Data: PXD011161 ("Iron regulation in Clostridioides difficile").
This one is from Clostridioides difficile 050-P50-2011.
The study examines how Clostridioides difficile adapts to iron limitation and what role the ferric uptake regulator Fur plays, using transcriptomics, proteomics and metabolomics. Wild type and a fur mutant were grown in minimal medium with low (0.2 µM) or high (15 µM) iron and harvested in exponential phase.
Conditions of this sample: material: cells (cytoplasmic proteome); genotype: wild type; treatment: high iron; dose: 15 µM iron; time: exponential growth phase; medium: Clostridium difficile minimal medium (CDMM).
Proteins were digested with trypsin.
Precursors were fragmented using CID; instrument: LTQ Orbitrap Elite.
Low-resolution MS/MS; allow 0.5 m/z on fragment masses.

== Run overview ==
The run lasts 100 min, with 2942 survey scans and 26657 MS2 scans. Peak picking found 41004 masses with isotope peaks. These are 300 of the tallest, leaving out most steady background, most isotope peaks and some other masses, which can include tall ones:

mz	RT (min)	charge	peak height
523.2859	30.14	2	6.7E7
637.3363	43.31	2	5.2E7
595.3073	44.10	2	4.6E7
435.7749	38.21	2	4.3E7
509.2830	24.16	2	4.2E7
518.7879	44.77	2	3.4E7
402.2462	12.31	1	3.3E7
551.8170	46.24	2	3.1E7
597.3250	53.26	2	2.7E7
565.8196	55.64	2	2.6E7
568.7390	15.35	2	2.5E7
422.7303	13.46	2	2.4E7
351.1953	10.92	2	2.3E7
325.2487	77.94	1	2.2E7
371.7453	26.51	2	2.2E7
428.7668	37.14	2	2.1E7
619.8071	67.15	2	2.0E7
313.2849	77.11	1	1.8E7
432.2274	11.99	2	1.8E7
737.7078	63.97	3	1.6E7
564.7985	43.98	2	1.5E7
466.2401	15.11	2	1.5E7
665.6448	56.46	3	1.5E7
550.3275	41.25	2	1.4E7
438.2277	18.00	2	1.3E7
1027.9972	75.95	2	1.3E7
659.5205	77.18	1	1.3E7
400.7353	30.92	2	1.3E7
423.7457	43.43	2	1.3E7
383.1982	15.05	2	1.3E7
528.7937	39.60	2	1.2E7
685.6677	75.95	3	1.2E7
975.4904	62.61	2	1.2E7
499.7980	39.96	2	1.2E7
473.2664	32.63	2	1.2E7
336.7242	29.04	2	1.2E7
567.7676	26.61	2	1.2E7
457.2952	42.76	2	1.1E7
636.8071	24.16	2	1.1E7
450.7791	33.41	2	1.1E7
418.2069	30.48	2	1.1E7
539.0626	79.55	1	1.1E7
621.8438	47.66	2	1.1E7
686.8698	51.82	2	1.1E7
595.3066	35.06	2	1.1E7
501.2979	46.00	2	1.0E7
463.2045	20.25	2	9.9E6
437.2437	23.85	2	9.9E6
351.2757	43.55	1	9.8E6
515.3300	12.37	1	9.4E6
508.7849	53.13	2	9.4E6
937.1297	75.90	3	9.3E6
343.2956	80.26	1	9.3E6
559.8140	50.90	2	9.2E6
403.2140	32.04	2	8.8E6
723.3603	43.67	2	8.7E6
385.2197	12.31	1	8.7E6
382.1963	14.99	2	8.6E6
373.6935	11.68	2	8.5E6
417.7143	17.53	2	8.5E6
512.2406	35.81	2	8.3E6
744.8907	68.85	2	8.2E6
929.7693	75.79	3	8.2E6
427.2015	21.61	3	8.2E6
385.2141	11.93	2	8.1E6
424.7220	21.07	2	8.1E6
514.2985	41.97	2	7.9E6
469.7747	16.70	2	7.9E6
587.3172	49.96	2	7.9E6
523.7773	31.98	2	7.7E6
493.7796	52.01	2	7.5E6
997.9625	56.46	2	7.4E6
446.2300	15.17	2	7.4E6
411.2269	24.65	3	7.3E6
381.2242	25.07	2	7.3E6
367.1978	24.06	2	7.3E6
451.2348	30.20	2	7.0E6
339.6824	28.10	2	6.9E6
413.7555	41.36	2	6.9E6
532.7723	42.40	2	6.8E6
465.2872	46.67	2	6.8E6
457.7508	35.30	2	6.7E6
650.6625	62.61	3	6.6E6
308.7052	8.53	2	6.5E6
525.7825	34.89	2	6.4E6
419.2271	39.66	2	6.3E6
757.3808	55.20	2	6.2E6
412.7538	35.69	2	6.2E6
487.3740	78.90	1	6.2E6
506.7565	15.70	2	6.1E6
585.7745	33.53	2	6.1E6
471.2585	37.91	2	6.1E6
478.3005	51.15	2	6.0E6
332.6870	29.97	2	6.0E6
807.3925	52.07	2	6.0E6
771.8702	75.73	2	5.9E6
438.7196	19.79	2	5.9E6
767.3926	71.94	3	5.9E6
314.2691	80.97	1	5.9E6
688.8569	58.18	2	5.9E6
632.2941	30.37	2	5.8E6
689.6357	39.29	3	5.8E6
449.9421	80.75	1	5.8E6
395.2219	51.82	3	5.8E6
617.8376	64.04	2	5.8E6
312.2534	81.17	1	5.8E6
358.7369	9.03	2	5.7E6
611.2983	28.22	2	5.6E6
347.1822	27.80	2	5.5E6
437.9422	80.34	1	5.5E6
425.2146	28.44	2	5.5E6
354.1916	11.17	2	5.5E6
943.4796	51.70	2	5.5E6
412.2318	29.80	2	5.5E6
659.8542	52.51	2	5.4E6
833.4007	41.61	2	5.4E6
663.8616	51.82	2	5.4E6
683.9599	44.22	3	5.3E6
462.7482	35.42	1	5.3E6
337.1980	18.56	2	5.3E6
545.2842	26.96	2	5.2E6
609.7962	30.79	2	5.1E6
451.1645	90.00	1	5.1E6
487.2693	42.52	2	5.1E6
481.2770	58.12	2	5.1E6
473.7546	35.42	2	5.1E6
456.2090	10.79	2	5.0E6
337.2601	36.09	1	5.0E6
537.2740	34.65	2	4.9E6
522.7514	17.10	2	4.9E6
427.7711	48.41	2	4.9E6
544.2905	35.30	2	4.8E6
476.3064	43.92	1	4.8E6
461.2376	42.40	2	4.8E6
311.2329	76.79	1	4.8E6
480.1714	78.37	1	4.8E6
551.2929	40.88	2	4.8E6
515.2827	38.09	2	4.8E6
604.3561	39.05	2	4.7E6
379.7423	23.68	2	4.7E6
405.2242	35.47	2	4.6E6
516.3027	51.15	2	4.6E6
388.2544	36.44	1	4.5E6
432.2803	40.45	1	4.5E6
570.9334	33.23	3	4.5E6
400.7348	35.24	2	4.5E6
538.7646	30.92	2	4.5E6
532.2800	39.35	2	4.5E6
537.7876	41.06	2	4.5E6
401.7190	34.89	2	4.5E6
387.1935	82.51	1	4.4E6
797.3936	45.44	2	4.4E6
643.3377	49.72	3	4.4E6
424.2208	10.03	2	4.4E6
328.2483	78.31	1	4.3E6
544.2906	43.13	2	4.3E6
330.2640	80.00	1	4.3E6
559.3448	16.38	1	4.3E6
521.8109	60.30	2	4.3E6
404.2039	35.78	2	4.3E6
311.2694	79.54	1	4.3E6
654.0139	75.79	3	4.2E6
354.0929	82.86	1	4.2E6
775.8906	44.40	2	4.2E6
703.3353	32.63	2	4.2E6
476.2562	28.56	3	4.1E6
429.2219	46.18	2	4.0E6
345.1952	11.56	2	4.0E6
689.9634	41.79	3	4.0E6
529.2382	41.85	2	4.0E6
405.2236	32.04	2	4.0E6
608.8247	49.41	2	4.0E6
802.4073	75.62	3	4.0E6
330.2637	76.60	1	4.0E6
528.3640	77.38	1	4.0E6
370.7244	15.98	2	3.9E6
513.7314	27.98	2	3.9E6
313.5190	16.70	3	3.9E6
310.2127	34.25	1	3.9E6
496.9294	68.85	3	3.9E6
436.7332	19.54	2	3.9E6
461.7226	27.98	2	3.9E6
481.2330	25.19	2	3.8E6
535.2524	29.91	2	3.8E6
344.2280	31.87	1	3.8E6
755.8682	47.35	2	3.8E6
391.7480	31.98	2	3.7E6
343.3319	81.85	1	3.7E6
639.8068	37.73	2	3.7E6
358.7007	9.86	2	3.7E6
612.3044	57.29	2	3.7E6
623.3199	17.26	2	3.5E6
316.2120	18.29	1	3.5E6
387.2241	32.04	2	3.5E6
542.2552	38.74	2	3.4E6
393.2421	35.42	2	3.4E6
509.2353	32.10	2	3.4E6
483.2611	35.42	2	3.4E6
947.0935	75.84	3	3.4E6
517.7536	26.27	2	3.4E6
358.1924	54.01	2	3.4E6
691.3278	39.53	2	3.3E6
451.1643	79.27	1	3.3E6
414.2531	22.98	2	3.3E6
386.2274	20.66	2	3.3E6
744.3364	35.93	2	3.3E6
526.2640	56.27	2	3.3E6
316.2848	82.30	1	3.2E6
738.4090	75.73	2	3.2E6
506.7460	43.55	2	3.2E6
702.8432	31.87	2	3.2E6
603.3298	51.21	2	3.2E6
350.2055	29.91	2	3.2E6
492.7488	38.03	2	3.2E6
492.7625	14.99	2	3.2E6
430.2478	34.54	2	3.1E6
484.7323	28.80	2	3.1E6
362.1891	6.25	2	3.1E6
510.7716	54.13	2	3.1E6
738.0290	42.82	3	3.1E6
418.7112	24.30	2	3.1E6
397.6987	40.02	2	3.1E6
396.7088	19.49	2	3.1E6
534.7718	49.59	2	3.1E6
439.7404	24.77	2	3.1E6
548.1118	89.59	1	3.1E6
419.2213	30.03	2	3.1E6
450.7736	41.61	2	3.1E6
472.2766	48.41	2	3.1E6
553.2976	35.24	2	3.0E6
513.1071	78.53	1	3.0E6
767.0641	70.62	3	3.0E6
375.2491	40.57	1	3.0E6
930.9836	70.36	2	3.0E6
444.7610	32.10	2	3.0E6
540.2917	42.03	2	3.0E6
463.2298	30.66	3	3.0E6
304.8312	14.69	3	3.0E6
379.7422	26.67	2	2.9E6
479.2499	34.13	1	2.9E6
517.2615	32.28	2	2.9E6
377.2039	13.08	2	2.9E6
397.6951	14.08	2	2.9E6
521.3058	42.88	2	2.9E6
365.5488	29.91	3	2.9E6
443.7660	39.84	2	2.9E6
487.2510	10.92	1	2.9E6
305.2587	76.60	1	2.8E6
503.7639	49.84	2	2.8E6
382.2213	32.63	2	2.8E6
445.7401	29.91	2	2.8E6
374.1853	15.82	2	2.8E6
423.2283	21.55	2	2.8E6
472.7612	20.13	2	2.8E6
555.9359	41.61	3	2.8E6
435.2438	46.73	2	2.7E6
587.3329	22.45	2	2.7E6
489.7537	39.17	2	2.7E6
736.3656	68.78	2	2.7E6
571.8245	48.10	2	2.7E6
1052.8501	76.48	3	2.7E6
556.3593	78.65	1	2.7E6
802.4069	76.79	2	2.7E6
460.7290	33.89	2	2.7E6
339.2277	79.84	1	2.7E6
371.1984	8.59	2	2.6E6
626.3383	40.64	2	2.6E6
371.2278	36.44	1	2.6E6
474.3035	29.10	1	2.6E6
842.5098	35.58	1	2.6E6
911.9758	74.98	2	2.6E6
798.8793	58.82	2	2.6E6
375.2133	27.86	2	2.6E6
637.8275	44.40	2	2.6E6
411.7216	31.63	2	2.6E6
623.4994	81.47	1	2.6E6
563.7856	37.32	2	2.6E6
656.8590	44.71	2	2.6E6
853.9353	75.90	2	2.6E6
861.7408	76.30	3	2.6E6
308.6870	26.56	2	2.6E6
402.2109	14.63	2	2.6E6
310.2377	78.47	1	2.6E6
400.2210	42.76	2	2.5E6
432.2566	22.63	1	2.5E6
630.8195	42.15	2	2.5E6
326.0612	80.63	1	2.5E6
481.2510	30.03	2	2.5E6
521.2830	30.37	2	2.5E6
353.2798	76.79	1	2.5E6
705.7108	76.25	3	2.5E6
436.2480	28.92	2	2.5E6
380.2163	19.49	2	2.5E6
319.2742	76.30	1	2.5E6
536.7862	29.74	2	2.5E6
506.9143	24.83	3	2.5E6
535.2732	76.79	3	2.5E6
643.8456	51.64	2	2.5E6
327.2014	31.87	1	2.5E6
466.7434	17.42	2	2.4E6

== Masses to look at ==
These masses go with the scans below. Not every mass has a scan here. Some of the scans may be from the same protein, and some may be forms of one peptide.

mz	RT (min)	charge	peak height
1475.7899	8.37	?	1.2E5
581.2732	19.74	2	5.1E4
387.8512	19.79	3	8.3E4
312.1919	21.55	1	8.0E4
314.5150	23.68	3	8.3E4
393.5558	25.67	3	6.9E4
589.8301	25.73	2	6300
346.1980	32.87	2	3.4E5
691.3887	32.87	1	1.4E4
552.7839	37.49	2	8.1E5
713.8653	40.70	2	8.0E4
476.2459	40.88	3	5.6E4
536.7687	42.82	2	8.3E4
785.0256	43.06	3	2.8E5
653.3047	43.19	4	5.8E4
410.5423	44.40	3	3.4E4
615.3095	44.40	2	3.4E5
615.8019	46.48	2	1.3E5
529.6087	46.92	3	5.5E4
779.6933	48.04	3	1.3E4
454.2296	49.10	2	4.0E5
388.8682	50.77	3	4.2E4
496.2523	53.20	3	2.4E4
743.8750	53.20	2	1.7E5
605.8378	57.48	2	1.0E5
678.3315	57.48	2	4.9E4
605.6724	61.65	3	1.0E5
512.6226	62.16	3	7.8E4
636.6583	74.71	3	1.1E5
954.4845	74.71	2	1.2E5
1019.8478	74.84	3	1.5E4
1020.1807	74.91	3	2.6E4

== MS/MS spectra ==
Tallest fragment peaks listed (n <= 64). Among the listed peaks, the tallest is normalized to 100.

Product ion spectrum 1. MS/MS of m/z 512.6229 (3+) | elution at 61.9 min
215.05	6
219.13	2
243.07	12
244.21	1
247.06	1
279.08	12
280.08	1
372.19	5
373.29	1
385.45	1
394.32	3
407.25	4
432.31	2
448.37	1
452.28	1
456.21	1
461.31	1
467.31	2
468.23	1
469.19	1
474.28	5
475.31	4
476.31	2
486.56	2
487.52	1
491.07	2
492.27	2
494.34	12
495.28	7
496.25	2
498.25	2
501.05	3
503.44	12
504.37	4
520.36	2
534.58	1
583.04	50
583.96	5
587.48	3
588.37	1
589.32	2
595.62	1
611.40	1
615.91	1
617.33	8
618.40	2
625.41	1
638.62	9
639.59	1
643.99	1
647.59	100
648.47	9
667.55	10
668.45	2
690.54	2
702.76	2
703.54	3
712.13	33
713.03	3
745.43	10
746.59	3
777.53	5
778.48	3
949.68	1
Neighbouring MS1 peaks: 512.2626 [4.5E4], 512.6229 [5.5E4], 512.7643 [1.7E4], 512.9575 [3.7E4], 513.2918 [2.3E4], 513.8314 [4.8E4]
Assignment: IEEPRPNILDAIR [very high]
From: Carbamoyl phosphate synthase large chain (carB1, A0AB74QDT2)
Fragment assignments: [(647.59, "y_11^2+"), (583.04, "y_10^2+"), (712.13, "y_12^2+"), (243.07, "b_2"), (638.62, "y_11-18^2+"), (215.05, "a_2"), (474.28, "y_4"), (372.19, "b_3"), (587.48, "y_5"), (373.29, "b_3 isotope"), (588.37, "y_5 isotope")]

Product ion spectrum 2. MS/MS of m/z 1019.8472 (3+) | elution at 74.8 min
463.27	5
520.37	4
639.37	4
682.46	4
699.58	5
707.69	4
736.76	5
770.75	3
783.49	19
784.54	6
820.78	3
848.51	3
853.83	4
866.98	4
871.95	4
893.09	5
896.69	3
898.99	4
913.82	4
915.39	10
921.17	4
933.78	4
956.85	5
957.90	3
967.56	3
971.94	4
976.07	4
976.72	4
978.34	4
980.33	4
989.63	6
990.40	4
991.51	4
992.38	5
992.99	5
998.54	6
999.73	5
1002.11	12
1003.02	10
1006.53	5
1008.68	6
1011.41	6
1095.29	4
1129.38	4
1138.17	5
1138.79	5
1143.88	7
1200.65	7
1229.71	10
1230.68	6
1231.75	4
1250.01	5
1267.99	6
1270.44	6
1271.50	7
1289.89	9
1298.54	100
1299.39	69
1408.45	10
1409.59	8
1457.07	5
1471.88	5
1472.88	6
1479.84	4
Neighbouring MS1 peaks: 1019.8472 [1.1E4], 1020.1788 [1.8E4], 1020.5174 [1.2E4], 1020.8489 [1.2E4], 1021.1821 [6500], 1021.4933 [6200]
Assignment: ELGYPVLVRPSYVLGGQGM[Oxidation]EITYNEEK [very high]
From: Carbamoyl phosphate synthase large chain (carB1, A0AB74QDT2)
Fragment assignments: [(1298.54, "y_23^2+"), (783.49, "y_6"), (1408.45, "y_25^2+"), (1229.71, "y_10"), (1230.68, "y_10 isotope"), (784.54, "y_6 isotope"), (463.27, "b_4"), (1138.17, "b_21^2+"), (967.56, "y_17^2+")]

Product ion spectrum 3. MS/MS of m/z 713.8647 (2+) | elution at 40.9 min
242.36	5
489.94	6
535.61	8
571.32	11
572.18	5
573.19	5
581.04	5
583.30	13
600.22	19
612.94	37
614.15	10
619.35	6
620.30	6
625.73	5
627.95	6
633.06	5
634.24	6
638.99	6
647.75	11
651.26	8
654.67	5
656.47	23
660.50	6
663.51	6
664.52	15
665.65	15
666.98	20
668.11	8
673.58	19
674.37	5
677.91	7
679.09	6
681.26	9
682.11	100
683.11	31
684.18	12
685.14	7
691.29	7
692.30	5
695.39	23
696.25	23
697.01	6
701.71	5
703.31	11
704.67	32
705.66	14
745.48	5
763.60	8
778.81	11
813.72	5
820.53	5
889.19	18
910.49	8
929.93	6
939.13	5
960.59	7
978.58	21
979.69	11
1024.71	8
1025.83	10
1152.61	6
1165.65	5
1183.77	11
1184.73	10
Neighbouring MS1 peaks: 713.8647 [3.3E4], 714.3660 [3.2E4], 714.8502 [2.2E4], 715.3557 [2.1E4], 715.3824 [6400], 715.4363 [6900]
Assignment: DLGYGTGVYKEPK [very high]
From: Carbamoyl phosphate synthase large chain (carB1, A0AB74QDT2)
Fragment assignments: [(704.67, "parent-18^2+"), (656.47, "y_12^2+"), (978.58, "y_9"), (600.22, "y_11^2+"), (664.52, "y_5 or b_7"), (979.69, "y_9 isotope"), (1183.77, "b_11"), (571.32, "y_10^2+"), (1184.73, "b_11 isotope"), (763.60, "y_6 or b_8"), (960.59, "y_9-18"), (489.94, "y_9^2+"), (820.53, "y_7"), (1165.65, "b_11-18")]

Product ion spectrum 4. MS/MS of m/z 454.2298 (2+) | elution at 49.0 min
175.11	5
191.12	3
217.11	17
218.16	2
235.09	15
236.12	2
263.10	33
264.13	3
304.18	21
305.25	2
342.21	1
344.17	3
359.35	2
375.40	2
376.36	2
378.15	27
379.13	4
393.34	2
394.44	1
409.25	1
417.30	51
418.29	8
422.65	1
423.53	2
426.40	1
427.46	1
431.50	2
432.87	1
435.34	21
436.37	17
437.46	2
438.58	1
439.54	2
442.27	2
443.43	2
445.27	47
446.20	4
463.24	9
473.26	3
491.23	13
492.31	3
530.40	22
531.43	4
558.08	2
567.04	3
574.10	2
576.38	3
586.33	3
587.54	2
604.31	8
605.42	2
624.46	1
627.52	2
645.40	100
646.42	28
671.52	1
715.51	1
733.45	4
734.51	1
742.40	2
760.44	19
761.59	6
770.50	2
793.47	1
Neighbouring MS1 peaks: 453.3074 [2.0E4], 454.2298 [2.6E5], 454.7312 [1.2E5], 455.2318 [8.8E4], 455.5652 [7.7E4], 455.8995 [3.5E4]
Assignment: FDDLLER [very high]
From: Carbamoyl phosphate synthase large chain (carB1, A0AB74QDT2)
Fragment assignments: [(645.40, "y_5"), (417.30, "y_3"), (445.27, "parent-18^2+"), (263.10, "b_2"), (646.42, "y_5 isotope"), (378.15, "b_3"), (530.40, "y_4"), (304.18, "y_2"), (760.44, "y_6"), (235.09, "a_2"), (491.23, "b_4"), (463.24, "a_4"), (418.29, "y_3 isotope"), (604.31, "b_5"), (761.59, "y_6 isotope"), (175.11, "y_1"), (531.43, "y_4 isotope"), (733.45, "b_6"), (379.13, "b_3 isotope"), (586.33, "b_5-18"), (576.38, "a_5"), (492.31, "b_4 isotope"), (473.26, "b_4-18"), (605.42, "b_5 isotope"), (734.51, "b_6 isotope")]

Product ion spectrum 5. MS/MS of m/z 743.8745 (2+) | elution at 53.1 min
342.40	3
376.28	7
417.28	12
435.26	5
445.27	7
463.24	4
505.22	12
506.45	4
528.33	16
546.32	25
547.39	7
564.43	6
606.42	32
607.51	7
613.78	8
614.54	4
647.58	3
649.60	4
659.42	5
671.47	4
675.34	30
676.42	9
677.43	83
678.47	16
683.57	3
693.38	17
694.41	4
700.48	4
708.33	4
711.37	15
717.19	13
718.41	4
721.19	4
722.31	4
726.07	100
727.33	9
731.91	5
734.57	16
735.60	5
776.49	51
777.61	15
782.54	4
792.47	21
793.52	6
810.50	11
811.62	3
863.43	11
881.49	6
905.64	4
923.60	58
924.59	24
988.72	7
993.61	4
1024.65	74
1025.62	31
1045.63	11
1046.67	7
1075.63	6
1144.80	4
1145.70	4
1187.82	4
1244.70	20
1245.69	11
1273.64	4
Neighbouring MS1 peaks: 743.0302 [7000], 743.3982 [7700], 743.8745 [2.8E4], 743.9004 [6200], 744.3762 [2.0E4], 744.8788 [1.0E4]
Assignment: ELGYTFVATEGTAK [very high]
From: Carbamoyl phosphate synthase large chain (carB1, A0AB74QDT2)
Fragment assignments: [(677.43, "y_7"), (1024.65, "y_10"), (923.60, "y_9"), (776.49, "y_8"), (606.42, "y_6"), (1025.62, "y_10 isotope"), (546.32, "b_5-18"), (924.59, "y_9 isotope"), (792.47, "b_7-18"), (1244.70, "y_12"), (693.38, "b_6-18"), (678.47, "y_7 isotope"), (777.61, "y_8 isotope"), (711.37, "b_6"), (505.22, "y_5"), (863.43, "b_8-18"), (1245.69, "y_12 isotope"), (810.50, "b_7"), (607.51, "y_6 isotope"), (445.27, "b_4-18"), (376.28, "y_4"), (547.39, "b_5-18 isotope"), (564.43, "b_5"), (793.52, "b_7-18 isotope"), (881.49, "b_8"), (435.26, "a_4"), (659.42, "y_7-18"), (463.24, "b_4"), (905.64, "y_9-18"), (1187.82, "y_11"), (782.54, "a_7"), (811.62, "b_7 isotope")]

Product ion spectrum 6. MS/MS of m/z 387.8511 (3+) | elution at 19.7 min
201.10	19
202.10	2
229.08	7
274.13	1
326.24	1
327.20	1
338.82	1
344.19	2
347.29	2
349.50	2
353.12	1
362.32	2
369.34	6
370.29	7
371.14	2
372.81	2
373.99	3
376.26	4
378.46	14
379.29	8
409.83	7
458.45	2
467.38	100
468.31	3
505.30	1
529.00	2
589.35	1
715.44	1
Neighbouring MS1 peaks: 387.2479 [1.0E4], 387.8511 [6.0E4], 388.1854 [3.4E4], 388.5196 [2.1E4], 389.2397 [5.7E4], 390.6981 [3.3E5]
Assignment: DIDAAEDREK [very high]
From: Carbamoyl phosphate synthase large chain (carB1, A0AB74QDT2)
Fragment assignments: [(467.38, "y_8^2+"), (201.10, "a_2"), (409.83, "y_7^2+"), (229.08, "b_2"), (373.99, "y_6^2+")]

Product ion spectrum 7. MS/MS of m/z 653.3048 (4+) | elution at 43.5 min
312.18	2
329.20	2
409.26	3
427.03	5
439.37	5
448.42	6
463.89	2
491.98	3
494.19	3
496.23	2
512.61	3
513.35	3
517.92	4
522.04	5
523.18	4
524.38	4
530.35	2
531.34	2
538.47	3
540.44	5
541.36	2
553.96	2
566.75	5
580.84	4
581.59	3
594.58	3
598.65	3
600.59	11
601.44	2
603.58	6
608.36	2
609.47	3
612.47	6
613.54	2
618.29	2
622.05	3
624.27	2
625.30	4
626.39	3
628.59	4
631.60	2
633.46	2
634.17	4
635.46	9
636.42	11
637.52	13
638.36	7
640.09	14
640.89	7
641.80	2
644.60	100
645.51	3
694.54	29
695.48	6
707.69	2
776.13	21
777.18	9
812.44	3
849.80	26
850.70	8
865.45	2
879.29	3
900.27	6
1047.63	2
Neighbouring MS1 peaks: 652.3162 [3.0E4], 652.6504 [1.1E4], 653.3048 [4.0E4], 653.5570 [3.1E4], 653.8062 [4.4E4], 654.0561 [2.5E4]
Assignment: AGVHSGDSTTM[Oxidation]YPSQNISDEIKEK [high]
From: Carbamoyl phosphate synthase large chain (carB1, A0AB74QDT2)
Fragment assignments: [(694.54, "y_12^2+"), (849.80, "y_14^2+"), (776.13, "y_13^2+"), (600.59, "y_15^3+"), (812.44, "b_9"), (624.27, "b_7")]

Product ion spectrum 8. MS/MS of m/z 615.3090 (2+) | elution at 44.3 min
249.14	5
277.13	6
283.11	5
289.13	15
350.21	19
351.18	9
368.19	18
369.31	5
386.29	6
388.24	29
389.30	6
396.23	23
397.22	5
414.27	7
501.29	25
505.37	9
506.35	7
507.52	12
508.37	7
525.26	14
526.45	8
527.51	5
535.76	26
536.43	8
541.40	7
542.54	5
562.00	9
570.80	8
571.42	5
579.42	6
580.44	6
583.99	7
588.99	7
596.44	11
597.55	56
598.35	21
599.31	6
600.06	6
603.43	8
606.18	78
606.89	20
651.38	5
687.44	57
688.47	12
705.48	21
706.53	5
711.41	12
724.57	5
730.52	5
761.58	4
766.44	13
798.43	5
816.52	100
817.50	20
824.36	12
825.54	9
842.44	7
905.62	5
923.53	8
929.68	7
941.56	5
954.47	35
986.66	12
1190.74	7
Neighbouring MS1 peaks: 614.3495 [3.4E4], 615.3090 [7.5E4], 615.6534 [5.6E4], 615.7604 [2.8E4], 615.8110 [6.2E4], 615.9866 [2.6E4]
Assignment: ENGIEADIVNR [very high]
From: Carbamoyl phosphate synthase large chain (carB1, A0AB74QDT2)
Fragment assignments: [(816.52, "y_7"), (606.18, "parent-18^2+"), (687.44, "y_6"), (388.24, "y_3"), (501.29, "y_4"), (396.23, "b_4-18"), (817.50, "y_7 isotope"), (289.13, "y_2"), (525.26, "b_5-18"), (688.47, "y_6 isotope"), (824.36, "b_8-18"), (986.66, "y_9"), (711.41, "b_7-18"), (596.44, "b_6-18"), (923.53, "b_9-18"), (414.27, "b_4"), (842.44, "b_8"), (929.68, "y_8"), (386.29, "a_4"), (389.30, "y_3 isotope"), (798.43, "y_7-18"), (283.11, "b_3-18"), (941.56, "b_9")]

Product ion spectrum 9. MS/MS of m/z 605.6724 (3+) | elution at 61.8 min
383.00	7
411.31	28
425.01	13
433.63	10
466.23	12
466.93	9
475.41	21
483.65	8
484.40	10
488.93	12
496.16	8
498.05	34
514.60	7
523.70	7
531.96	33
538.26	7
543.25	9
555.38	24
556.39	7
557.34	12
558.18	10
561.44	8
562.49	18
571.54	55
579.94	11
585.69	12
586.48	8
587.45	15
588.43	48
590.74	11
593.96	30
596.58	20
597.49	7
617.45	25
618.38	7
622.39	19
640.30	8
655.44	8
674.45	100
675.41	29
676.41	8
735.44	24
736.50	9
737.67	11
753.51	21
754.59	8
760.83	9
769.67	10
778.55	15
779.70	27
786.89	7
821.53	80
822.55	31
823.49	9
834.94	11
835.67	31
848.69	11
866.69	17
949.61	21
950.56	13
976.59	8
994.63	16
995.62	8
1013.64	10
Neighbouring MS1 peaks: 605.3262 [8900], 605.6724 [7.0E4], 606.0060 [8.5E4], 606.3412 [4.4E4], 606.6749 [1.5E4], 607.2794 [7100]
Assignment: EKPEGVILQFGGQTAIK [very high]
From: Carbamoyl phosphate synthase large chain (carB1, A0AB74QDT2)
Fragment assignments: [(674.45, "y_7"), (821.53, "y_8"), (571.54, "b_10^2+"), (588.43, "y_11^2+"), (498.05, "b_9^2+"), (531.96, "y_10^2+"), (822.55, "y_8 isotope"), (675.41, "y_7 isotope"), (411.31, "y_8^2+"), (779.70, "y_15^2+"), (617.45, "y_6"), (735.44, "b_7-18"), (753.51, "b_7"), (949.61, "y_9"), (475.41, "y_9^2+"), (622.39, "b_6-18"), (994.63, "b_9"), (778.55, "b_15^2+"), (950.56, "y_9 isotope"), (425.01, "b_8-18^2+"), (484.40, "b_4"), (769.67, "b_15-18^2+"), (976.59, "b_9-18"), (995.62, "b_9 isotope"), (640.30, "b_6"), (754.59, "b_7 isotope"), (618.38, "y_6 isotope")]

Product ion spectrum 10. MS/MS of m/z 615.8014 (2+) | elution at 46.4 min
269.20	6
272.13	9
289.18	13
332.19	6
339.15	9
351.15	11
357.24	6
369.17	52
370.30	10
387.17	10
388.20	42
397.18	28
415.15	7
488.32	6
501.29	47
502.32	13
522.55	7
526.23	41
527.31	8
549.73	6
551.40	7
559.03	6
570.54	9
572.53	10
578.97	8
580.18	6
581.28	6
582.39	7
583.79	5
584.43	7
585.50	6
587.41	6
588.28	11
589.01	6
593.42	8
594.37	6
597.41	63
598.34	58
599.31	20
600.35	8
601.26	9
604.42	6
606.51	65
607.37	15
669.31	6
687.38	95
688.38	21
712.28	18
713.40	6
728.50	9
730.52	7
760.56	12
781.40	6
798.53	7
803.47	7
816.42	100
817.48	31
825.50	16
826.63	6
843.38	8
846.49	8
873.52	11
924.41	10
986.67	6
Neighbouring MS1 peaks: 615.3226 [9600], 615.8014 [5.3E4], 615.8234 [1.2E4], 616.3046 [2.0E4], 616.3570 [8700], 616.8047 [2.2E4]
Against scan 8, this peptide measures about 0.98 Da heavier. Recurring here: that scan's y_2, y_3, y_4, y_6, y_7 and y_9.
Assignment: EN[Deamidated]GIEADIVNR [very high]
From: Carbamoyl phosphate synthase large chain (carB1, A0AB74QDT2)
Fragment assignments: [(816.42, "y_7"), (687.38, "y_6"), (606.51, "parent-18^2+"), (501.29, "y_4"), (388.20, "y_3"), (526.23, "b_5-18"), (817.48, "y_7 isotope"), (397.18, "b_4-18"), (688.38, "y_6 isotope"), (712.28, "b_7-18"), (289.18, "y_2"), (502.32, "y_4 isotope"), (387.17, "a_4"), (924.41, "b_9-18"), (272.13, "y_2-17"), (843.38, "b_8"), (415.15, "b_4"), (551.40, "y_10^2+"), (986.67, "y_9"), (669.31, "y_6-18")]

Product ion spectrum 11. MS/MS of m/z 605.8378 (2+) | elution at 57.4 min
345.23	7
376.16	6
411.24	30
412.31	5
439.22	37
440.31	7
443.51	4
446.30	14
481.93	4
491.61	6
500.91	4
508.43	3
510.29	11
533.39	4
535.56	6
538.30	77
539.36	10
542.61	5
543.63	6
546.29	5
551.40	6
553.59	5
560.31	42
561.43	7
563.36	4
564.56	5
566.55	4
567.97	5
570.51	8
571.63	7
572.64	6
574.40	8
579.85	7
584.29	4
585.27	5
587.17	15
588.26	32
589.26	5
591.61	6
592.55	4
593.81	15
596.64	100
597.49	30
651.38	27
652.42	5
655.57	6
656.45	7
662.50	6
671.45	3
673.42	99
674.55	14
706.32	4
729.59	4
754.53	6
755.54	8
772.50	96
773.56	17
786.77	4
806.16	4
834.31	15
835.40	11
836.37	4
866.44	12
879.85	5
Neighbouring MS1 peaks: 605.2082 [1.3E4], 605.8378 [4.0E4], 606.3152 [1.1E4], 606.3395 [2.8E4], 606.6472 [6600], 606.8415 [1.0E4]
Assignment: [Gln->pyro-Glu]-QVDIVINTPTK [very high]
From: Carbamoyl phosphate synthase large chain (carB1, A0AB74QDT2)
Fragment assignments: [(596.64, "parent-18^2+"), (673.42, "y_6"), (772.50, "y_7"), (538.30, "b_5"), (560.31, "y_5"), (439.22, "b_4"), (411.24, "a_4"), (651.38, "b_6"), (773.56, "y_7 isotope"), (446.30, "y_4"), (674.55, "y_6 isotope"), (866.44, "b_8"), (510.29, "a_5"), (539.36, "b_5 isotope"), (561.43, "y_5 isotope"), (440.31, "b_4 isotope"), (345.23, "y_3"), (754.53, "y_7-18"), (652.42, "b_6 isotope")]

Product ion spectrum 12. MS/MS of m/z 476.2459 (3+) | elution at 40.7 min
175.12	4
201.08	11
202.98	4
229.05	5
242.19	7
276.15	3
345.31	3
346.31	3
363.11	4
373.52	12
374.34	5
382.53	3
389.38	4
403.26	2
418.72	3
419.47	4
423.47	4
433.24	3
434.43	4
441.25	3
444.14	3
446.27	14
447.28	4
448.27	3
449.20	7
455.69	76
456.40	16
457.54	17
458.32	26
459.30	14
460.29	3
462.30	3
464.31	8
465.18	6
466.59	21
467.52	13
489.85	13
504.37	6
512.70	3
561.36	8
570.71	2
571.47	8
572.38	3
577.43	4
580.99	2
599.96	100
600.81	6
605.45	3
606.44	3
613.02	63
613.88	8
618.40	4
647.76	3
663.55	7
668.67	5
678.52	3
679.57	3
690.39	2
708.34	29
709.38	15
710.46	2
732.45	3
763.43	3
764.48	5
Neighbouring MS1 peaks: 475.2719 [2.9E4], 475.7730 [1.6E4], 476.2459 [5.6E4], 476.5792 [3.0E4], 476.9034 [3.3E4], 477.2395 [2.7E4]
Same neutral mass as scan 3, in a different charge state and at about the same time. Recurring here: scan 3's y_9^2+, y_10^2+ and y_11^2+.
Assignment: DLGYGTGVYKEPK [high]
From: Carbamoyl phosphate synthase large chain (carB1, A0AB74QDT2)
Fragment assignments: [(599.96, "y_11^2+"), (489.85, "y_9^2+"), (201.08, "a_2"), (571.47, "y_10^2+"), (449.20, "b_4"), (229.05, "b_2")]

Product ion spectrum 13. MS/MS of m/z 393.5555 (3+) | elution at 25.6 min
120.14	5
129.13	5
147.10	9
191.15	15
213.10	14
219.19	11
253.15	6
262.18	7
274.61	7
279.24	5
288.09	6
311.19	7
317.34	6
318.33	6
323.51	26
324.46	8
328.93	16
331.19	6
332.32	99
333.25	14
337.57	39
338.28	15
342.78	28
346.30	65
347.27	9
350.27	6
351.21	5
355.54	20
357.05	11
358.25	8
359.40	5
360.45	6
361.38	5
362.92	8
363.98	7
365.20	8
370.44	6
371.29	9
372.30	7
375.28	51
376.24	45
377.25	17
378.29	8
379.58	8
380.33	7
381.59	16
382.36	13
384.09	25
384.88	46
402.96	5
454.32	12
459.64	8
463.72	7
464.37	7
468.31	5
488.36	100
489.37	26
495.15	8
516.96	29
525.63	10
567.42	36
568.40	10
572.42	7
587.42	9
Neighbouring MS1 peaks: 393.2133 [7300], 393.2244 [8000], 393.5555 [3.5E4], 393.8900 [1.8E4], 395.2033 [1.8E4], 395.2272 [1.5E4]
Assignment: DHKNPVLIDK [very high]
From: Carbamoyl phosphate synthase large chain (carB1, A0AB74QDT2)
Fragment assignments: [(488.36, "y_4"), (346.30, "b_6^2+"), (375.28, "y_3"), (516.96, "b_9^2+"), (342.78, "y_6^2+"), (489.37, "y_4 isotope"), (355.54, "y_9^3+"), (191.15, "b_3^2+"), (147.10, "y_1"), (587.42, "y_5"), (495.15, "b_4"), (262.18, "y_2"), (253.15, "b_2"), (402.96, "b_7^2+")]

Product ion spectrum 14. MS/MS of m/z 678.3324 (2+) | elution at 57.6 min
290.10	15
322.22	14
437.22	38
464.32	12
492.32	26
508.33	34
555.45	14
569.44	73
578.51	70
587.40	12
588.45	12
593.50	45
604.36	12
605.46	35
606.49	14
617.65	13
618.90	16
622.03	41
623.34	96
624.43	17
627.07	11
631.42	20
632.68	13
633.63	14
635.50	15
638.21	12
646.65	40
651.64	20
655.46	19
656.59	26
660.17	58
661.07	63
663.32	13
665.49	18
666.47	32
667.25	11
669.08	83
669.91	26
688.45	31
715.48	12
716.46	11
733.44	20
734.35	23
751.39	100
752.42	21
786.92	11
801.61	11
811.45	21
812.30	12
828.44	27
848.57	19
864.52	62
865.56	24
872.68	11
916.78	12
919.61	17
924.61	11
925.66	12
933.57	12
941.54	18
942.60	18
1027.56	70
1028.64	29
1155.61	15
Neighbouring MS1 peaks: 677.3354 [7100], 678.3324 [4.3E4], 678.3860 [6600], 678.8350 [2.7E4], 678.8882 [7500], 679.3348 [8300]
Assignment: LSQYLQDAFDR [very high]
From: Carbamoyl phosphate synthase large chain (carB1, A0AB74QDT2)
Fragment assignments: [(751.39, "y_6"), (623.34, "y_5"), (669.08, "parent-18^2+"), (578.51, "y_9^2+"), (1027.56, "y_8"), (864.52, "y_7"), (622.03, "y_10^2+"), (437.22, "y_3"), (605.46, "b_5"), (508.33, "y_4"), (1028.64, "y_8 isotope"), (492.32, "b_4"), (865.56, "y_7 isotope"), (734.35, "y_6-17"), (752.42, "y_6 isotope"), (733.44, "b_6"), (848.57, "b_7"), (919.61, "b_8"), (624.43, "y_5 isotope"), (1155.61, "y_9"), (290.10, "y_2"), (606.49, "b_5 isotope"), (715.48, "b_6-18"), (587.40, "b_5-18"), (588.45, "b_5-17"), (464.32, "a_4")]

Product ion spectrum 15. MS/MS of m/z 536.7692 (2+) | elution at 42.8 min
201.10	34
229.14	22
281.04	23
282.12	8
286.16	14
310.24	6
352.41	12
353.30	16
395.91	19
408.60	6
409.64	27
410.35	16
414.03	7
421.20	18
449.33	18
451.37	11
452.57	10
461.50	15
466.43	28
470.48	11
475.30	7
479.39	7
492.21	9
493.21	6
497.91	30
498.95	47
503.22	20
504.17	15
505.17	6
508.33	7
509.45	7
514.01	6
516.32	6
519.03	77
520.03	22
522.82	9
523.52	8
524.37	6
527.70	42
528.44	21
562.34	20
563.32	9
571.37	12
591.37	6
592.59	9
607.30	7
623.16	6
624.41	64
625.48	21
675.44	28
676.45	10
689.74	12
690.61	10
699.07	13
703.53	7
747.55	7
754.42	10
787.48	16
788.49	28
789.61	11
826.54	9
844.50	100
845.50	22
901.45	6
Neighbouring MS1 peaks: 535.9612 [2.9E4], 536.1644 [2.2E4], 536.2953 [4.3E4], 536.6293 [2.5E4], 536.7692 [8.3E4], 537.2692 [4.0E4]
Compared with scan 3, the neutral mass is about 354.19 Da lighter. Shifted by that mass, divided by the ion's charge: scan 3's y_7 to 466.43 (y_4 here), y_9 to 624.41 (y_6 here), y_12^2+ to 479.39 (y_9^2+ here).
Assignment: DLGYGTGVYK [very high]
From: Carbamoyl phosphate synthase large chain (carB1, A0AB74QDT2)
Fragment assignments: [(844.50, "y_8"), (624.41, "y_6"), (527.70, "parent-18^2+"), (201.10, "a_2"), (466.43, "y_4"), (845.50, "y_8 isotope"), (229.14, "b_2"), (625.48, "y_6 isotope"), (449.33, "b_4"), (421.20, "a_4"), (787.48, "y_7"), (286.16, "b_3"), (479.39, "y_9^2+"), (310.24, "y_2")]

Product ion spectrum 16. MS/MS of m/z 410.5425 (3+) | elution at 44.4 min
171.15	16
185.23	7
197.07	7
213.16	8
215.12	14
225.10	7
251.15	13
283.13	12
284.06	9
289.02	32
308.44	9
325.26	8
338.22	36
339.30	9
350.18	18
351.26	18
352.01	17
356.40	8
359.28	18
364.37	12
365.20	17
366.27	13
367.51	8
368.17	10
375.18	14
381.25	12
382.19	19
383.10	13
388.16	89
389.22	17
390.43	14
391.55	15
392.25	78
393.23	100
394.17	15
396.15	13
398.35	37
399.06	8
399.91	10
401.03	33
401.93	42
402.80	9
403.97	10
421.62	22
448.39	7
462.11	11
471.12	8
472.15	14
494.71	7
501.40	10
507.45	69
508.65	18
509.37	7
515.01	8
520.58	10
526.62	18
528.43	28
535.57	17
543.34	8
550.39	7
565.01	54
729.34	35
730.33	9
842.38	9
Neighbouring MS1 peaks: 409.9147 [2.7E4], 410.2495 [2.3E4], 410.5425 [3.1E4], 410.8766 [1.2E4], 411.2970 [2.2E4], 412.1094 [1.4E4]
Same neutral mass as scan 8, in a different charge state and at about the same time. Shared peaks include scan 8's b_8, y_2, y_3 and y_4.
Assignment: ENGIEADIVNR [very high]
From: Carbamoyl phosphate synthase large chain (carB1, A0AB74QDT2)
Fragment assignments: [(388.16, "y_3"), (729.34, "b_7"), (289.02, "y_2"), (528.43, "b_10^2+"), (421.62, "b_8^2+"), (389.22, "y_3 isotope"), (365.20, "b_7^2+"), (396.15, "b_4-18"), (283.13, "b_3-18"), (501.40, "y_4"), (842.38, "b_8"), (730.33, "b_7 isotope"), (471.12, "b_9^2+"), (543.34, "b_5")]

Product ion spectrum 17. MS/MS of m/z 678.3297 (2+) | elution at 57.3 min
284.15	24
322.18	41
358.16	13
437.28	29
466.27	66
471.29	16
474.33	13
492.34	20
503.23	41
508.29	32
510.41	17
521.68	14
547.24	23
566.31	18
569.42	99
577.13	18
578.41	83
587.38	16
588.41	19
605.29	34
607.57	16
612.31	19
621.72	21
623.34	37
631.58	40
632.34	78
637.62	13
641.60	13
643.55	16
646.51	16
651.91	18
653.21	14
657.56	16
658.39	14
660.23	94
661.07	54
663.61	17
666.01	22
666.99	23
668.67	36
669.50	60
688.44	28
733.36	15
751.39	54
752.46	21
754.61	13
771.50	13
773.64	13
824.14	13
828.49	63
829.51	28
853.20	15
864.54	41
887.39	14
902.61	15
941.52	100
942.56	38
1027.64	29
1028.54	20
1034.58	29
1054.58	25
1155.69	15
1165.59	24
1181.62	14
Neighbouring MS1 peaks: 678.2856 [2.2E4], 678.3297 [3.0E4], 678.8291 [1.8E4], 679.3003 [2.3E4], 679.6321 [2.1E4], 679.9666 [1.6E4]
The same precursor as scan 14 and at about the same time. Shared peaks include scan 14's y_3, y_4, y_5, y_6, y_7, y_8, y_9 and y_9^2+.
Assignment: LSQYLQDAFDR [high]
From: Carbamoyl phosphate synthase large chain (carB1, A0AB74QDT2)
Fragment assignments: [(578.41, "y_9^2+"), (669.50, "parent-18^2+"), (751.39, "y_6"), (864.54, "y_7"), (623.34, "y_5"), (605.29, "b_5"), (508.29, "y_4"), (1027.64, "y_8"), (437.28, "y_3"), (752.46, "y_6 isotope"), (492.34, "b_4"), (1028.54, "y_8 isotope"), (588.41, "b_5-17"), (587.38, "b_5-18"), (733.36, "b_6 or y_6-18"), (1155.69, "y_9"), (1181.62, "b_10"), (474.33, "b_4-18")]

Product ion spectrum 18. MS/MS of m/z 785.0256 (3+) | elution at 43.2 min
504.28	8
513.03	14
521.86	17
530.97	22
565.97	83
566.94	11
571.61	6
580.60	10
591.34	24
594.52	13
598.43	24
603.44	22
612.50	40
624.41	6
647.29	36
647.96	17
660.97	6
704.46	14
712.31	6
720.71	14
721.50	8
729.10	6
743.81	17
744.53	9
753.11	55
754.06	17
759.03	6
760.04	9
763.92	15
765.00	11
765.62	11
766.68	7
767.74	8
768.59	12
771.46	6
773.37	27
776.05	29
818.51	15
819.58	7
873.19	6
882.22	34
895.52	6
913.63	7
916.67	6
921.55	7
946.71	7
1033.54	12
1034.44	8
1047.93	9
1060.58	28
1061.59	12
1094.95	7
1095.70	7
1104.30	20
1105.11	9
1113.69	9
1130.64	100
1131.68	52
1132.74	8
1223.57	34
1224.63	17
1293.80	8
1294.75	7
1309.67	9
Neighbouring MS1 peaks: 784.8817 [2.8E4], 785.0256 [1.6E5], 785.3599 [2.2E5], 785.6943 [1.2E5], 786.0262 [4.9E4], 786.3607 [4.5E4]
Relative to scan 7, this peptide measures about 257.14 Da lighter. The peaks in common include scan 7's b_7. Shifted by that mass, divided by the ion's charge: scan 7's y_12^2+ to 565.97 (y_10^2+ here), y_13^2+ to 647.29 (y_11^2+ here).
Assignment: AGVHSGDSTTM[Oxidation]YPSQNISDEIK [very high]
From: Carbamoyl phosphate synthase large chain (carB1, A0AB74QDT2)
Fragment assignments: [(1130.64, "y_10"), (565.97, "y_10^2+"), (1131.68, "y_10 isotope"), (612.50, "b_12^2+"), (647.29, "y_11^2+"), (882.22, "b_17^2+"), (1223.57, "b_12"), (1060.58, "b_11"), (591.34, "y_5"), (603.44, "b_12-18^2+"), (530.97, "b_11^2+"), (1104.30, "b_21^2+ or y_20-18^2+"), (521.86, "b_11-18^2+"), (1224.63, "b_12 isotope"), (818.51, "y_7"), (704.46, "y_6"), (1033.54, "y_9"), (768.59, "b_15^2+"), (1061.59, "b_11 isotope"), (1293.80, "y_11"), (504.28, "y_4"), (1034.44, "y_9 isotope"), (1294.75, "y_11 isotope"), (819.58, "y_7 isotope"), (895.52, "b_10-18"), (660.97, "b_13^2+"), (624.41, "b_7"), (771.46, "y_13^2+")]

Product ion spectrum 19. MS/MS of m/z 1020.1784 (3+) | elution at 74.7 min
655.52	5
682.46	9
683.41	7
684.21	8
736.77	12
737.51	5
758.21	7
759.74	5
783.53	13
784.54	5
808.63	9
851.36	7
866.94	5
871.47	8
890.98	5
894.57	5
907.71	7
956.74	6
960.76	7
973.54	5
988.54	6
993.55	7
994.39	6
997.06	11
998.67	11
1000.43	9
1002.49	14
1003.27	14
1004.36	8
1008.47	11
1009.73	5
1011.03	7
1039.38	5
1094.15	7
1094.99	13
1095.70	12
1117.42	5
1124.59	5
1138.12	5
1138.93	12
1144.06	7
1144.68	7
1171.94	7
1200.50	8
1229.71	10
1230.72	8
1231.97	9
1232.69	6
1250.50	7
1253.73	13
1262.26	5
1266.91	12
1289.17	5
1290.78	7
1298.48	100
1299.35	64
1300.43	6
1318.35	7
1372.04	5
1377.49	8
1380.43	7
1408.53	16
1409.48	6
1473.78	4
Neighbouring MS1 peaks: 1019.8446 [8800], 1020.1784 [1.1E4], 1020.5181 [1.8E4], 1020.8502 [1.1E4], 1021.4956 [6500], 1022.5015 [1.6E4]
Assignment: ELGYPVLVRPSYVLGGQGM[Oxidation]EITYN[Deamidated]EEK [low]; alternatively ELGYPVLVRPSYVLGGQ[Deamidated]GM[Oxidation]EITYNEEK [very low]; alternatively ELGYPVLVRPSYVLGGQGM[Oxidation]EITYNEEK selected as M+1 [very low]
From: Carbamoyl phosphate synthase large chain (carB1, A0AB74QDT2)
Fragment assignments (first sequence): [(1298.48, "y_23^2+"), (1408.53, "y_25^2+"), (1094.99, "y_19^2+"), (736.77, "y_13^2+"), (871.47, "b_8"), (1380.43, "y_24^2+"), (1144.06, "y_20^2+"), (1138.12, "b_21^2+"), (1124.59, "b_10"), (1473.78, "b_13")]

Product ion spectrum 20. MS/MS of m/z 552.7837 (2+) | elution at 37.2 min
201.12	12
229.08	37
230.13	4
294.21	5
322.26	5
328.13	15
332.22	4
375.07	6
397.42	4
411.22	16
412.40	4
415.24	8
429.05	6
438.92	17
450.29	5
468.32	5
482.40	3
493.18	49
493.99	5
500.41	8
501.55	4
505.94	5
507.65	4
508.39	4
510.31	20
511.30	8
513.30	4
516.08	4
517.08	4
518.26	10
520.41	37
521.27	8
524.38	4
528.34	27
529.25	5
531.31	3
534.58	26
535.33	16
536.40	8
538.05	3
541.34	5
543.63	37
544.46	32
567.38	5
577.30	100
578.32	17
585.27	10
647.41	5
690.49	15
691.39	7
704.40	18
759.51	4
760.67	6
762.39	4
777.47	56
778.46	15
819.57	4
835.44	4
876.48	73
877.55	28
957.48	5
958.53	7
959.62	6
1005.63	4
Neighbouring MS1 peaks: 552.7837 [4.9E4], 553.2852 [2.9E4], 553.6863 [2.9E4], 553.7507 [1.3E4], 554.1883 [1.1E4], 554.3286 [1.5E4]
Assignment: VEVSLGPEM[Oxidation]K [very high]
From: Carbamoyl phosphate synthase large chain (carB1, A0AB74QDT2)
Fragment assignments: [(577.30, "y_5"), (876.48, "y_8"), (777.47, "y_7"), (520.41, "y_4"), (229.08, "b_2"), (543.63, "parent-18^2+"), (877.55, "y_8 isotope"), (528.34, "b_5"), (510.31, "b_5-18"), (578.32, "y_5 isotope"), (438.92, "y_8^2+"), (690.49, "y_6"), (328.13, "b_3"), (778.46, "y_7 isotope"), (201.12, "a_2"), (585.27, "b_6"), (500.41, "a_5"), (521.27, "y_4 isotope"), (415.24, "b_4"), (511.30, "b_5-18 isotope"), (691.39, "y_6 isotope"), (958.53, "b_9"), (567.38, "b_6-18"), (529.25, "b_5 isotope"), (294.21, "y_2"), (1005.63, "y_9"), (759.51, "y_7-18")]

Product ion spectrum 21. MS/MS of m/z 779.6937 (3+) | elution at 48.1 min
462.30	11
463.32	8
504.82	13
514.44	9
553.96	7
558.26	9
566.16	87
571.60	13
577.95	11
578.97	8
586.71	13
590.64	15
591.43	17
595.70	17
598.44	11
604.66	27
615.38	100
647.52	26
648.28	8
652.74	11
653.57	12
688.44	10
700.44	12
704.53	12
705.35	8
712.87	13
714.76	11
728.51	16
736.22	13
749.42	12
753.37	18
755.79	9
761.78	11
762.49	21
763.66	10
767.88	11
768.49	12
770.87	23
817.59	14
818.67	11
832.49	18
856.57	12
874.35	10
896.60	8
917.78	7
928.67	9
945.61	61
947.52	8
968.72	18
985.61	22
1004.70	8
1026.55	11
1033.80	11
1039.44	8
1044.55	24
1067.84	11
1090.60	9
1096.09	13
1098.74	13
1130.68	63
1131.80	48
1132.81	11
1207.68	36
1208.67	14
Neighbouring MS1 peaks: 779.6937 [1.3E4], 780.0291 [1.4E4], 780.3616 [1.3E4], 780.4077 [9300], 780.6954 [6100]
Against scan 18, this peptide measures about 16.00 Da lighter. Shared peaks include scan 18's y_5, y_6, y_9, y_10, y_10^2+ and y_11^2+. Shifted by that mass, divided by the ion's charge: scan 18's b_11 to 1044.55, b_12 to 1207.68, b_12^2+ to 604.66, b_17^2+ to 874.35.
Assignment: AGVHSGDSTTMYPSQNISDEIK [very high]
From: Carbamoyl phosphate synthase large chain (carB1, A0AB74QDT2)
Fragment assignments: [(566.16, "y_10^2+"), (1130.68, "y_10"), (1131.80, "y_10 isotope"), (1207.68, "b_12"), (604.66, "b_12^2+"), (647.52, "y_11^2+"), (1044.55, "b_11"), (591.43, "y_5"), (817.59, "b_16^2+"), (1208.67, "b_12 isotope"), (712.87, "y_12^2+"), (1096.09, "b_21^2+ or y_20-18^2+"), (704.53, "y_6"), (1033.80, "y_9"), (874.35, "b_17^2+"), (1039.44, "b_20^2+"), (705.35, "y_6 isotope"), (917.78, "b_18^2+")]

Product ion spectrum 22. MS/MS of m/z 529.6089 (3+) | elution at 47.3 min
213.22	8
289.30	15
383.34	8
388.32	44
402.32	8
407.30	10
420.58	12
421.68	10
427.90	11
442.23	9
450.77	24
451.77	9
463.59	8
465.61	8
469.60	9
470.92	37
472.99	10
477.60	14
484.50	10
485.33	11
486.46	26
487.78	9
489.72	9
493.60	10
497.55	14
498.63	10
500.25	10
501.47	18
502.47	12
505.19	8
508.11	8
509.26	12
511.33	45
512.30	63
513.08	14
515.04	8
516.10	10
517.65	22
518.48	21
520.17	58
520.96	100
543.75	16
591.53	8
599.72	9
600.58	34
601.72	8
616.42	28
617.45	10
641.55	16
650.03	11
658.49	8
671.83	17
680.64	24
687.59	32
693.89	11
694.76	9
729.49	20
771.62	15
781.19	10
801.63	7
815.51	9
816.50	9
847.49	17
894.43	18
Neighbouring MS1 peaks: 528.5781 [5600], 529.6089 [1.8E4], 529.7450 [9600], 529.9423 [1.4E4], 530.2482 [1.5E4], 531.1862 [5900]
Against scan 10, the neutral mass is about 356.22 Da heavier. Recurring here: scan 10's y_2, y_3, y_4, y_6 and y_7. Shifted by that mass: scan 10's b_4 to 771.62 (b_7 here).
Assignment: SLREN[Deamidated]GIEADIVNR [high]
From: Carbamoyl phosphate synthase large chain (carB1, A0AB74QDT2)
Fragment assignments: [(388.32, "y_3"), (600.58, "b_11^2+"), (687.59, "y_6"), (616.42, "y_5"), (486.46, "b_4 or b_9^2+"), (450.77, "b_8^2+"), (501.47, "y_4"), (771.62, "b_7"), (289.30, "y_2"), (693.89, "y_12^2+"), (650.03, "b_12^2+"), (617.45, "y_5 isotope"), (816.50, "y_7"), (465.61, "y_8^2+"), (658.49, "b_6")]

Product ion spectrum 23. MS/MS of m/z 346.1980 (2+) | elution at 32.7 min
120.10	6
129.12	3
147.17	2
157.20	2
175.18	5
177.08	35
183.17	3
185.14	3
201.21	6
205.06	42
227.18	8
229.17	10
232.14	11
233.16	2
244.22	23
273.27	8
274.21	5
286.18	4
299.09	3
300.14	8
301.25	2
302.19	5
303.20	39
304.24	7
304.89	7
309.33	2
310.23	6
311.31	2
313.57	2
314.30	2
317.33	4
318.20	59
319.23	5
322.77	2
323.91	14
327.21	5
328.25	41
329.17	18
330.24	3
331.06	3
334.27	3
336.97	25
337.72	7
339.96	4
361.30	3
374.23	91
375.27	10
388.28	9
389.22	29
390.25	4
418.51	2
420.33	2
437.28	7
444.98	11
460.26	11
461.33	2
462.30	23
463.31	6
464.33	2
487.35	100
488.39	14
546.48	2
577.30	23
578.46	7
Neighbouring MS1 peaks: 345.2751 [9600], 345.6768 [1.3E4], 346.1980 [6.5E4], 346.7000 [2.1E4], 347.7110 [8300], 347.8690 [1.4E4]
Assignment: GFLAAGR [very high]
From: Carbamoyl phosphate synthase large chain (carB1, A0AB74QDT2)
Fragment assignments: [(487.35, "y_5"), (374.23, "y_4"), (318.20, "b_3"), (205.06, "b_2"), (303.20, "y_3"), (177.08, "a_2"), (389.22, "b_4"), (244.22, "y_5^2+"), (488.39, "y_5 isotope"), (232.14, "y_2"), (460.26, "b_5"), (375.27, "y_4 isotope"), (300.14, "b_3-18"), (120.10, "immonium F"), (175.18, "y_1"), (390.25, "b_4 isotope"), (286.18, "y_3-17"), (461.33, "b_5 isotope")]

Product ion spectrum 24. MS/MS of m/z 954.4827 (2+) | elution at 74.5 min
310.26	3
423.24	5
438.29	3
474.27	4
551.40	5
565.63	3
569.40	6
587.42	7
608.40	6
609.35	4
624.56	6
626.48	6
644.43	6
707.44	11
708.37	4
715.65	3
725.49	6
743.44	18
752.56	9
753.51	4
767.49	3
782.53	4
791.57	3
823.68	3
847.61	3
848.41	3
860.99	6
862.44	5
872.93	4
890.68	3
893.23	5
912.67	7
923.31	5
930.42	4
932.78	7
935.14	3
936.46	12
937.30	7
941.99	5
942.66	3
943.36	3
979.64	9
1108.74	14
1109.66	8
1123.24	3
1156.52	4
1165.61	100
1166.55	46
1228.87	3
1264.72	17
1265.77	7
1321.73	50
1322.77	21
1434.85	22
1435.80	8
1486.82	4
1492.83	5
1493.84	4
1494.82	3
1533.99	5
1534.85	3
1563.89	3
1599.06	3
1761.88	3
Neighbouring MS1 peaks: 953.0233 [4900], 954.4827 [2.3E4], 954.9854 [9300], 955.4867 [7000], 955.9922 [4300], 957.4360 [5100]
Assignment: STGEVLGVGENLEEALYK [very high]
From: Carbamoyl phosphate synthase large chain (carB1, A0AB74QDT2)
Fragment assignments: [(1165.61, "y_10"), (1321.73, "y_12"), (1166.55, "y_10 isotope"), (1434.85, "y_13"), (1322.77, "y_12 isotope"), (743.44, "b_8"), (1264.72, "y_11"), (1108.74, "y_9"), (979.64, "y_8"), (752.56, "y_6"), (1435.80, "y_13 isotope"), (1109.66, "y_9 isotope"), (587.42, "b_6"), (1265.77, "y_11 isotope"), (644.43, "b_7"), (569.40, "b_6-18"), (725.49, "b_8-18"), (626.48, "b_7-18"), (1533.99, "y_14"), (423.24, "y_3"), (782.53, "b_9-18"), (753.51, "y_6 isotope"), (474.27, "b_5"), (1761.88, "b_17"), (310.26, "y_2"), (767.49, "y_14^2+"), (847.61, "y_7-18"), (1534.85, "y_14 isotope")]

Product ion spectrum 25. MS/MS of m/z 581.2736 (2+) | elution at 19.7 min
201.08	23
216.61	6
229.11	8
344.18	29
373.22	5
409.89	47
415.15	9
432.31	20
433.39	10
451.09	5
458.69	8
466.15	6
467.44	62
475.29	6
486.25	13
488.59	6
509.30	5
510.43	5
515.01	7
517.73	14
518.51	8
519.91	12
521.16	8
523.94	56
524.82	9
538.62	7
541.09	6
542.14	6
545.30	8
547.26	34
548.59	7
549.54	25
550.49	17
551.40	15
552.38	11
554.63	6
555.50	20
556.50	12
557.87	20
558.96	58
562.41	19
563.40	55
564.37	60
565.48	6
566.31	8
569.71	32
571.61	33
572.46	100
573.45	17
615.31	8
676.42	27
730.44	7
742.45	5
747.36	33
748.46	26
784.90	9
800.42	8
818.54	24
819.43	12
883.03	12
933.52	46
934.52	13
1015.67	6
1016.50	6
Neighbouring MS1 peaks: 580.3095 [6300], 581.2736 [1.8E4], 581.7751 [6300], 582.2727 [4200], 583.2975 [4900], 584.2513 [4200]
The same neutral mass as scan 6, in a different charge state and at about the same time. Shared peaks include that scan's b_2, y_7^2+ and y_8^2+.
Assignment: DIDAAEDREK [very high]
From: Carbamoyl phosphate synthase large chain (carB1, A0AB74QDT2)
Fragment assignments: [(572.46, "parent-18^2+"), (467.44, "y_8^2+"), (523.94, "y_9^2+"), (409.89, "y_7^2+"), (933.52, "y_8"), (547.26, "y_4"), (747.36, "y_6"), (344.18, "b_3"), (676.42, "y_5"), (818.54, "y_7"), (201.08, "a_2"), (432.31, "y_3"), (486.25, "b_5"), (934.52, "y_8 isotope"), (819.43, "y_7 isotope"), (415.15, "b_4"), (800.42, "y_7-18"), (229.11, "b_2"), (615.31, "b_6")]

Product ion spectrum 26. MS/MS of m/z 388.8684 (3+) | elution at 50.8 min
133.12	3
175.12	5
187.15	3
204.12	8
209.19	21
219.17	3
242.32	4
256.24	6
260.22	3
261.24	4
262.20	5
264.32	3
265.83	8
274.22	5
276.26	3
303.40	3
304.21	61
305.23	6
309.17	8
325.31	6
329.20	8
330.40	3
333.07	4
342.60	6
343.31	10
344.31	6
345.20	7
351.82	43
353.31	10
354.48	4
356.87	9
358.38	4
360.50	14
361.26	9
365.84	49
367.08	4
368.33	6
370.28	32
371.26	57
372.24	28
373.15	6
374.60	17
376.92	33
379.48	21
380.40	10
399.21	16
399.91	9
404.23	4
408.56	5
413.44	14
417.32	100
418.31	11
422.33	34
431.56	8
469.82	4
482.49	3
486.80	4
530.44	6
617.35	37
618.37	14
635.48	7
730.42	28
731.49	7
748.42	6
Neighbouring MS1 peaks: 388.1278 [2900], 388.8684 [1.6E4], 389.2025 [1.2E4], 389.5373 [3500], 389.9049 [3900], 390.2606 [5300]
Relative to scan 4, the neutral mass is about 257.14 Da heavier. The peaks in common include scan 4's y_1, y_2, y_3 and y_4. Shifted by that mass: that scan's b_4 to 748.42 (b_6 here).
Assignment: EKFDDLLER [very high]
From: Carbamoyl phosphate synthase large chain (carB1, A0AB74QDT2)
Fragment assignments: [(417.32, "y_3"), (304.21, "y_2"), (365.84, "b_6-18^2+"), (422.33, "b_7-18^2+"), (730.42, "b_6-18"), (209.19, "y_3^2+"), (374.60, "b_6^2+"), (399.21, "y_3-18"), (418.31, "y_3 isotope"), (265.83, "y_4^2+"), (309.17, "b_5-18^2+"), (731.49, "b_6-18 isotope"), (748.42, "b_6"), (530.44, "y_4"), (175.12, "y_1")]

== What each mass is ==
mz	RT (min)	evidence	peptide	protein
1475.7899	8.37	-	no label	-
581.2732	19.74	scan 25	DIDAAEDREK	carB1
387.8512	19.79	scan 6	DIDAAEDREK	carB1
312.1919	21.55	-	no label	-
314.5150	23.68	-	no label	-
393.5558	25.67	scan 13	DHKNPVLIDK	carB1
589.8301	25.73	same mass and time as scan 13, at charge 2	DHKNPVLIDK	carB1
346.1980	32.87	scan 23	GFLAAGR	carB1
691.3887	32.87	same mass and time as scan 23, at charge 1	GFLAAGR	carB1
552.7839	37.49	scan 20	VEVSLGPEM[Oxidation]K	carB1
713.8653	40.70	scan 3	DLGYGTGVYKEPK	carB1
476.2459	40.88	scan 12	DLGYGTGVYKEPK	carB1
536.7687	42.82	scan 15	DLGYGTGVYK	carB1
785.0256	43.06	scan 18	AGVHSGDSTTM[Oxidation]YPSQNISDEIK	carB1
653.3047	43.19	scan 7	AGVHSGDSTTM[Oxidation]YPSQNISDEIKEK	carB1
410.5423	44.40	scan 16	ENGIEADIVNR	carB1
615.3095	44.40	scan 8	ENGIEADIVNR	carB1
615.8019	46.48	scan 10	EN[Deamidated]GIEADIVNR	carB1
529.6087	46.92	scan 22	SLREN[Deamidated]GIEADIVNR	carB1
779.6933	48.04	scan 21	AGVHSGDSTTMYPSQNISDEIK	carB1
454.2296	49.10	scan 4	FDDLLER	carB1
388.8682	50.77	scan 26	EKFDDLLER	carB1
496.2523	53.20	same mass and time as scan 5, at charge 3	ELGYTFVATEGTAK	carB1
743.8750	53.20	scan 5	ELGYTFVATEGTAK	carB1
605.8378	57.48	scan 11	[Gln->pyro-Glu]-QVDIVINTPTK	carB1
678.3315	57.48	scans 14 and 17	LSQYLQDAFDR	carB1
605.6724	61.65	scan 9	EKPEGVILQFGGQTAIK	carB1
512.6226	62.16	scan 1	IEEPRPNILDAIR	carB1
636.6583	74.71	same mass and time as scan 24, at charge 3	STGEVLGVGENLEEALYK	carB1
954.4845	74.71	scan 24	STGEVLGVGENLEEALYK	carB1
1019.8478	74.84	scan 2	ELGYPVLVRPSYVLGGQGM[Oxidation]EITYNEEK	carB1
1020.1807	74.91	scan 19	ELGYPVLVRPSYVLGGQGM[Oxidation]EITYN[Deamidated]EEK (modification uncertain)	carB1

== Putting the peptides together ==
- Scans 1, 2, 3, 4, 5, 6, 7, 8, 9, 10, 11, 12, 13, 14, 15, 16, 17, 18, 19, 20, 21, 22, 23, 24, 25 and 26: 19 peptides of Carbamoyl phosphate synthase large chain (carB1, A0AB74QDT2). These scans cover residues 628-644, 663-679, 702-749, 779-802, 870-882, 899-933, 963-1003 and 1006-1016 of its 1068 residues.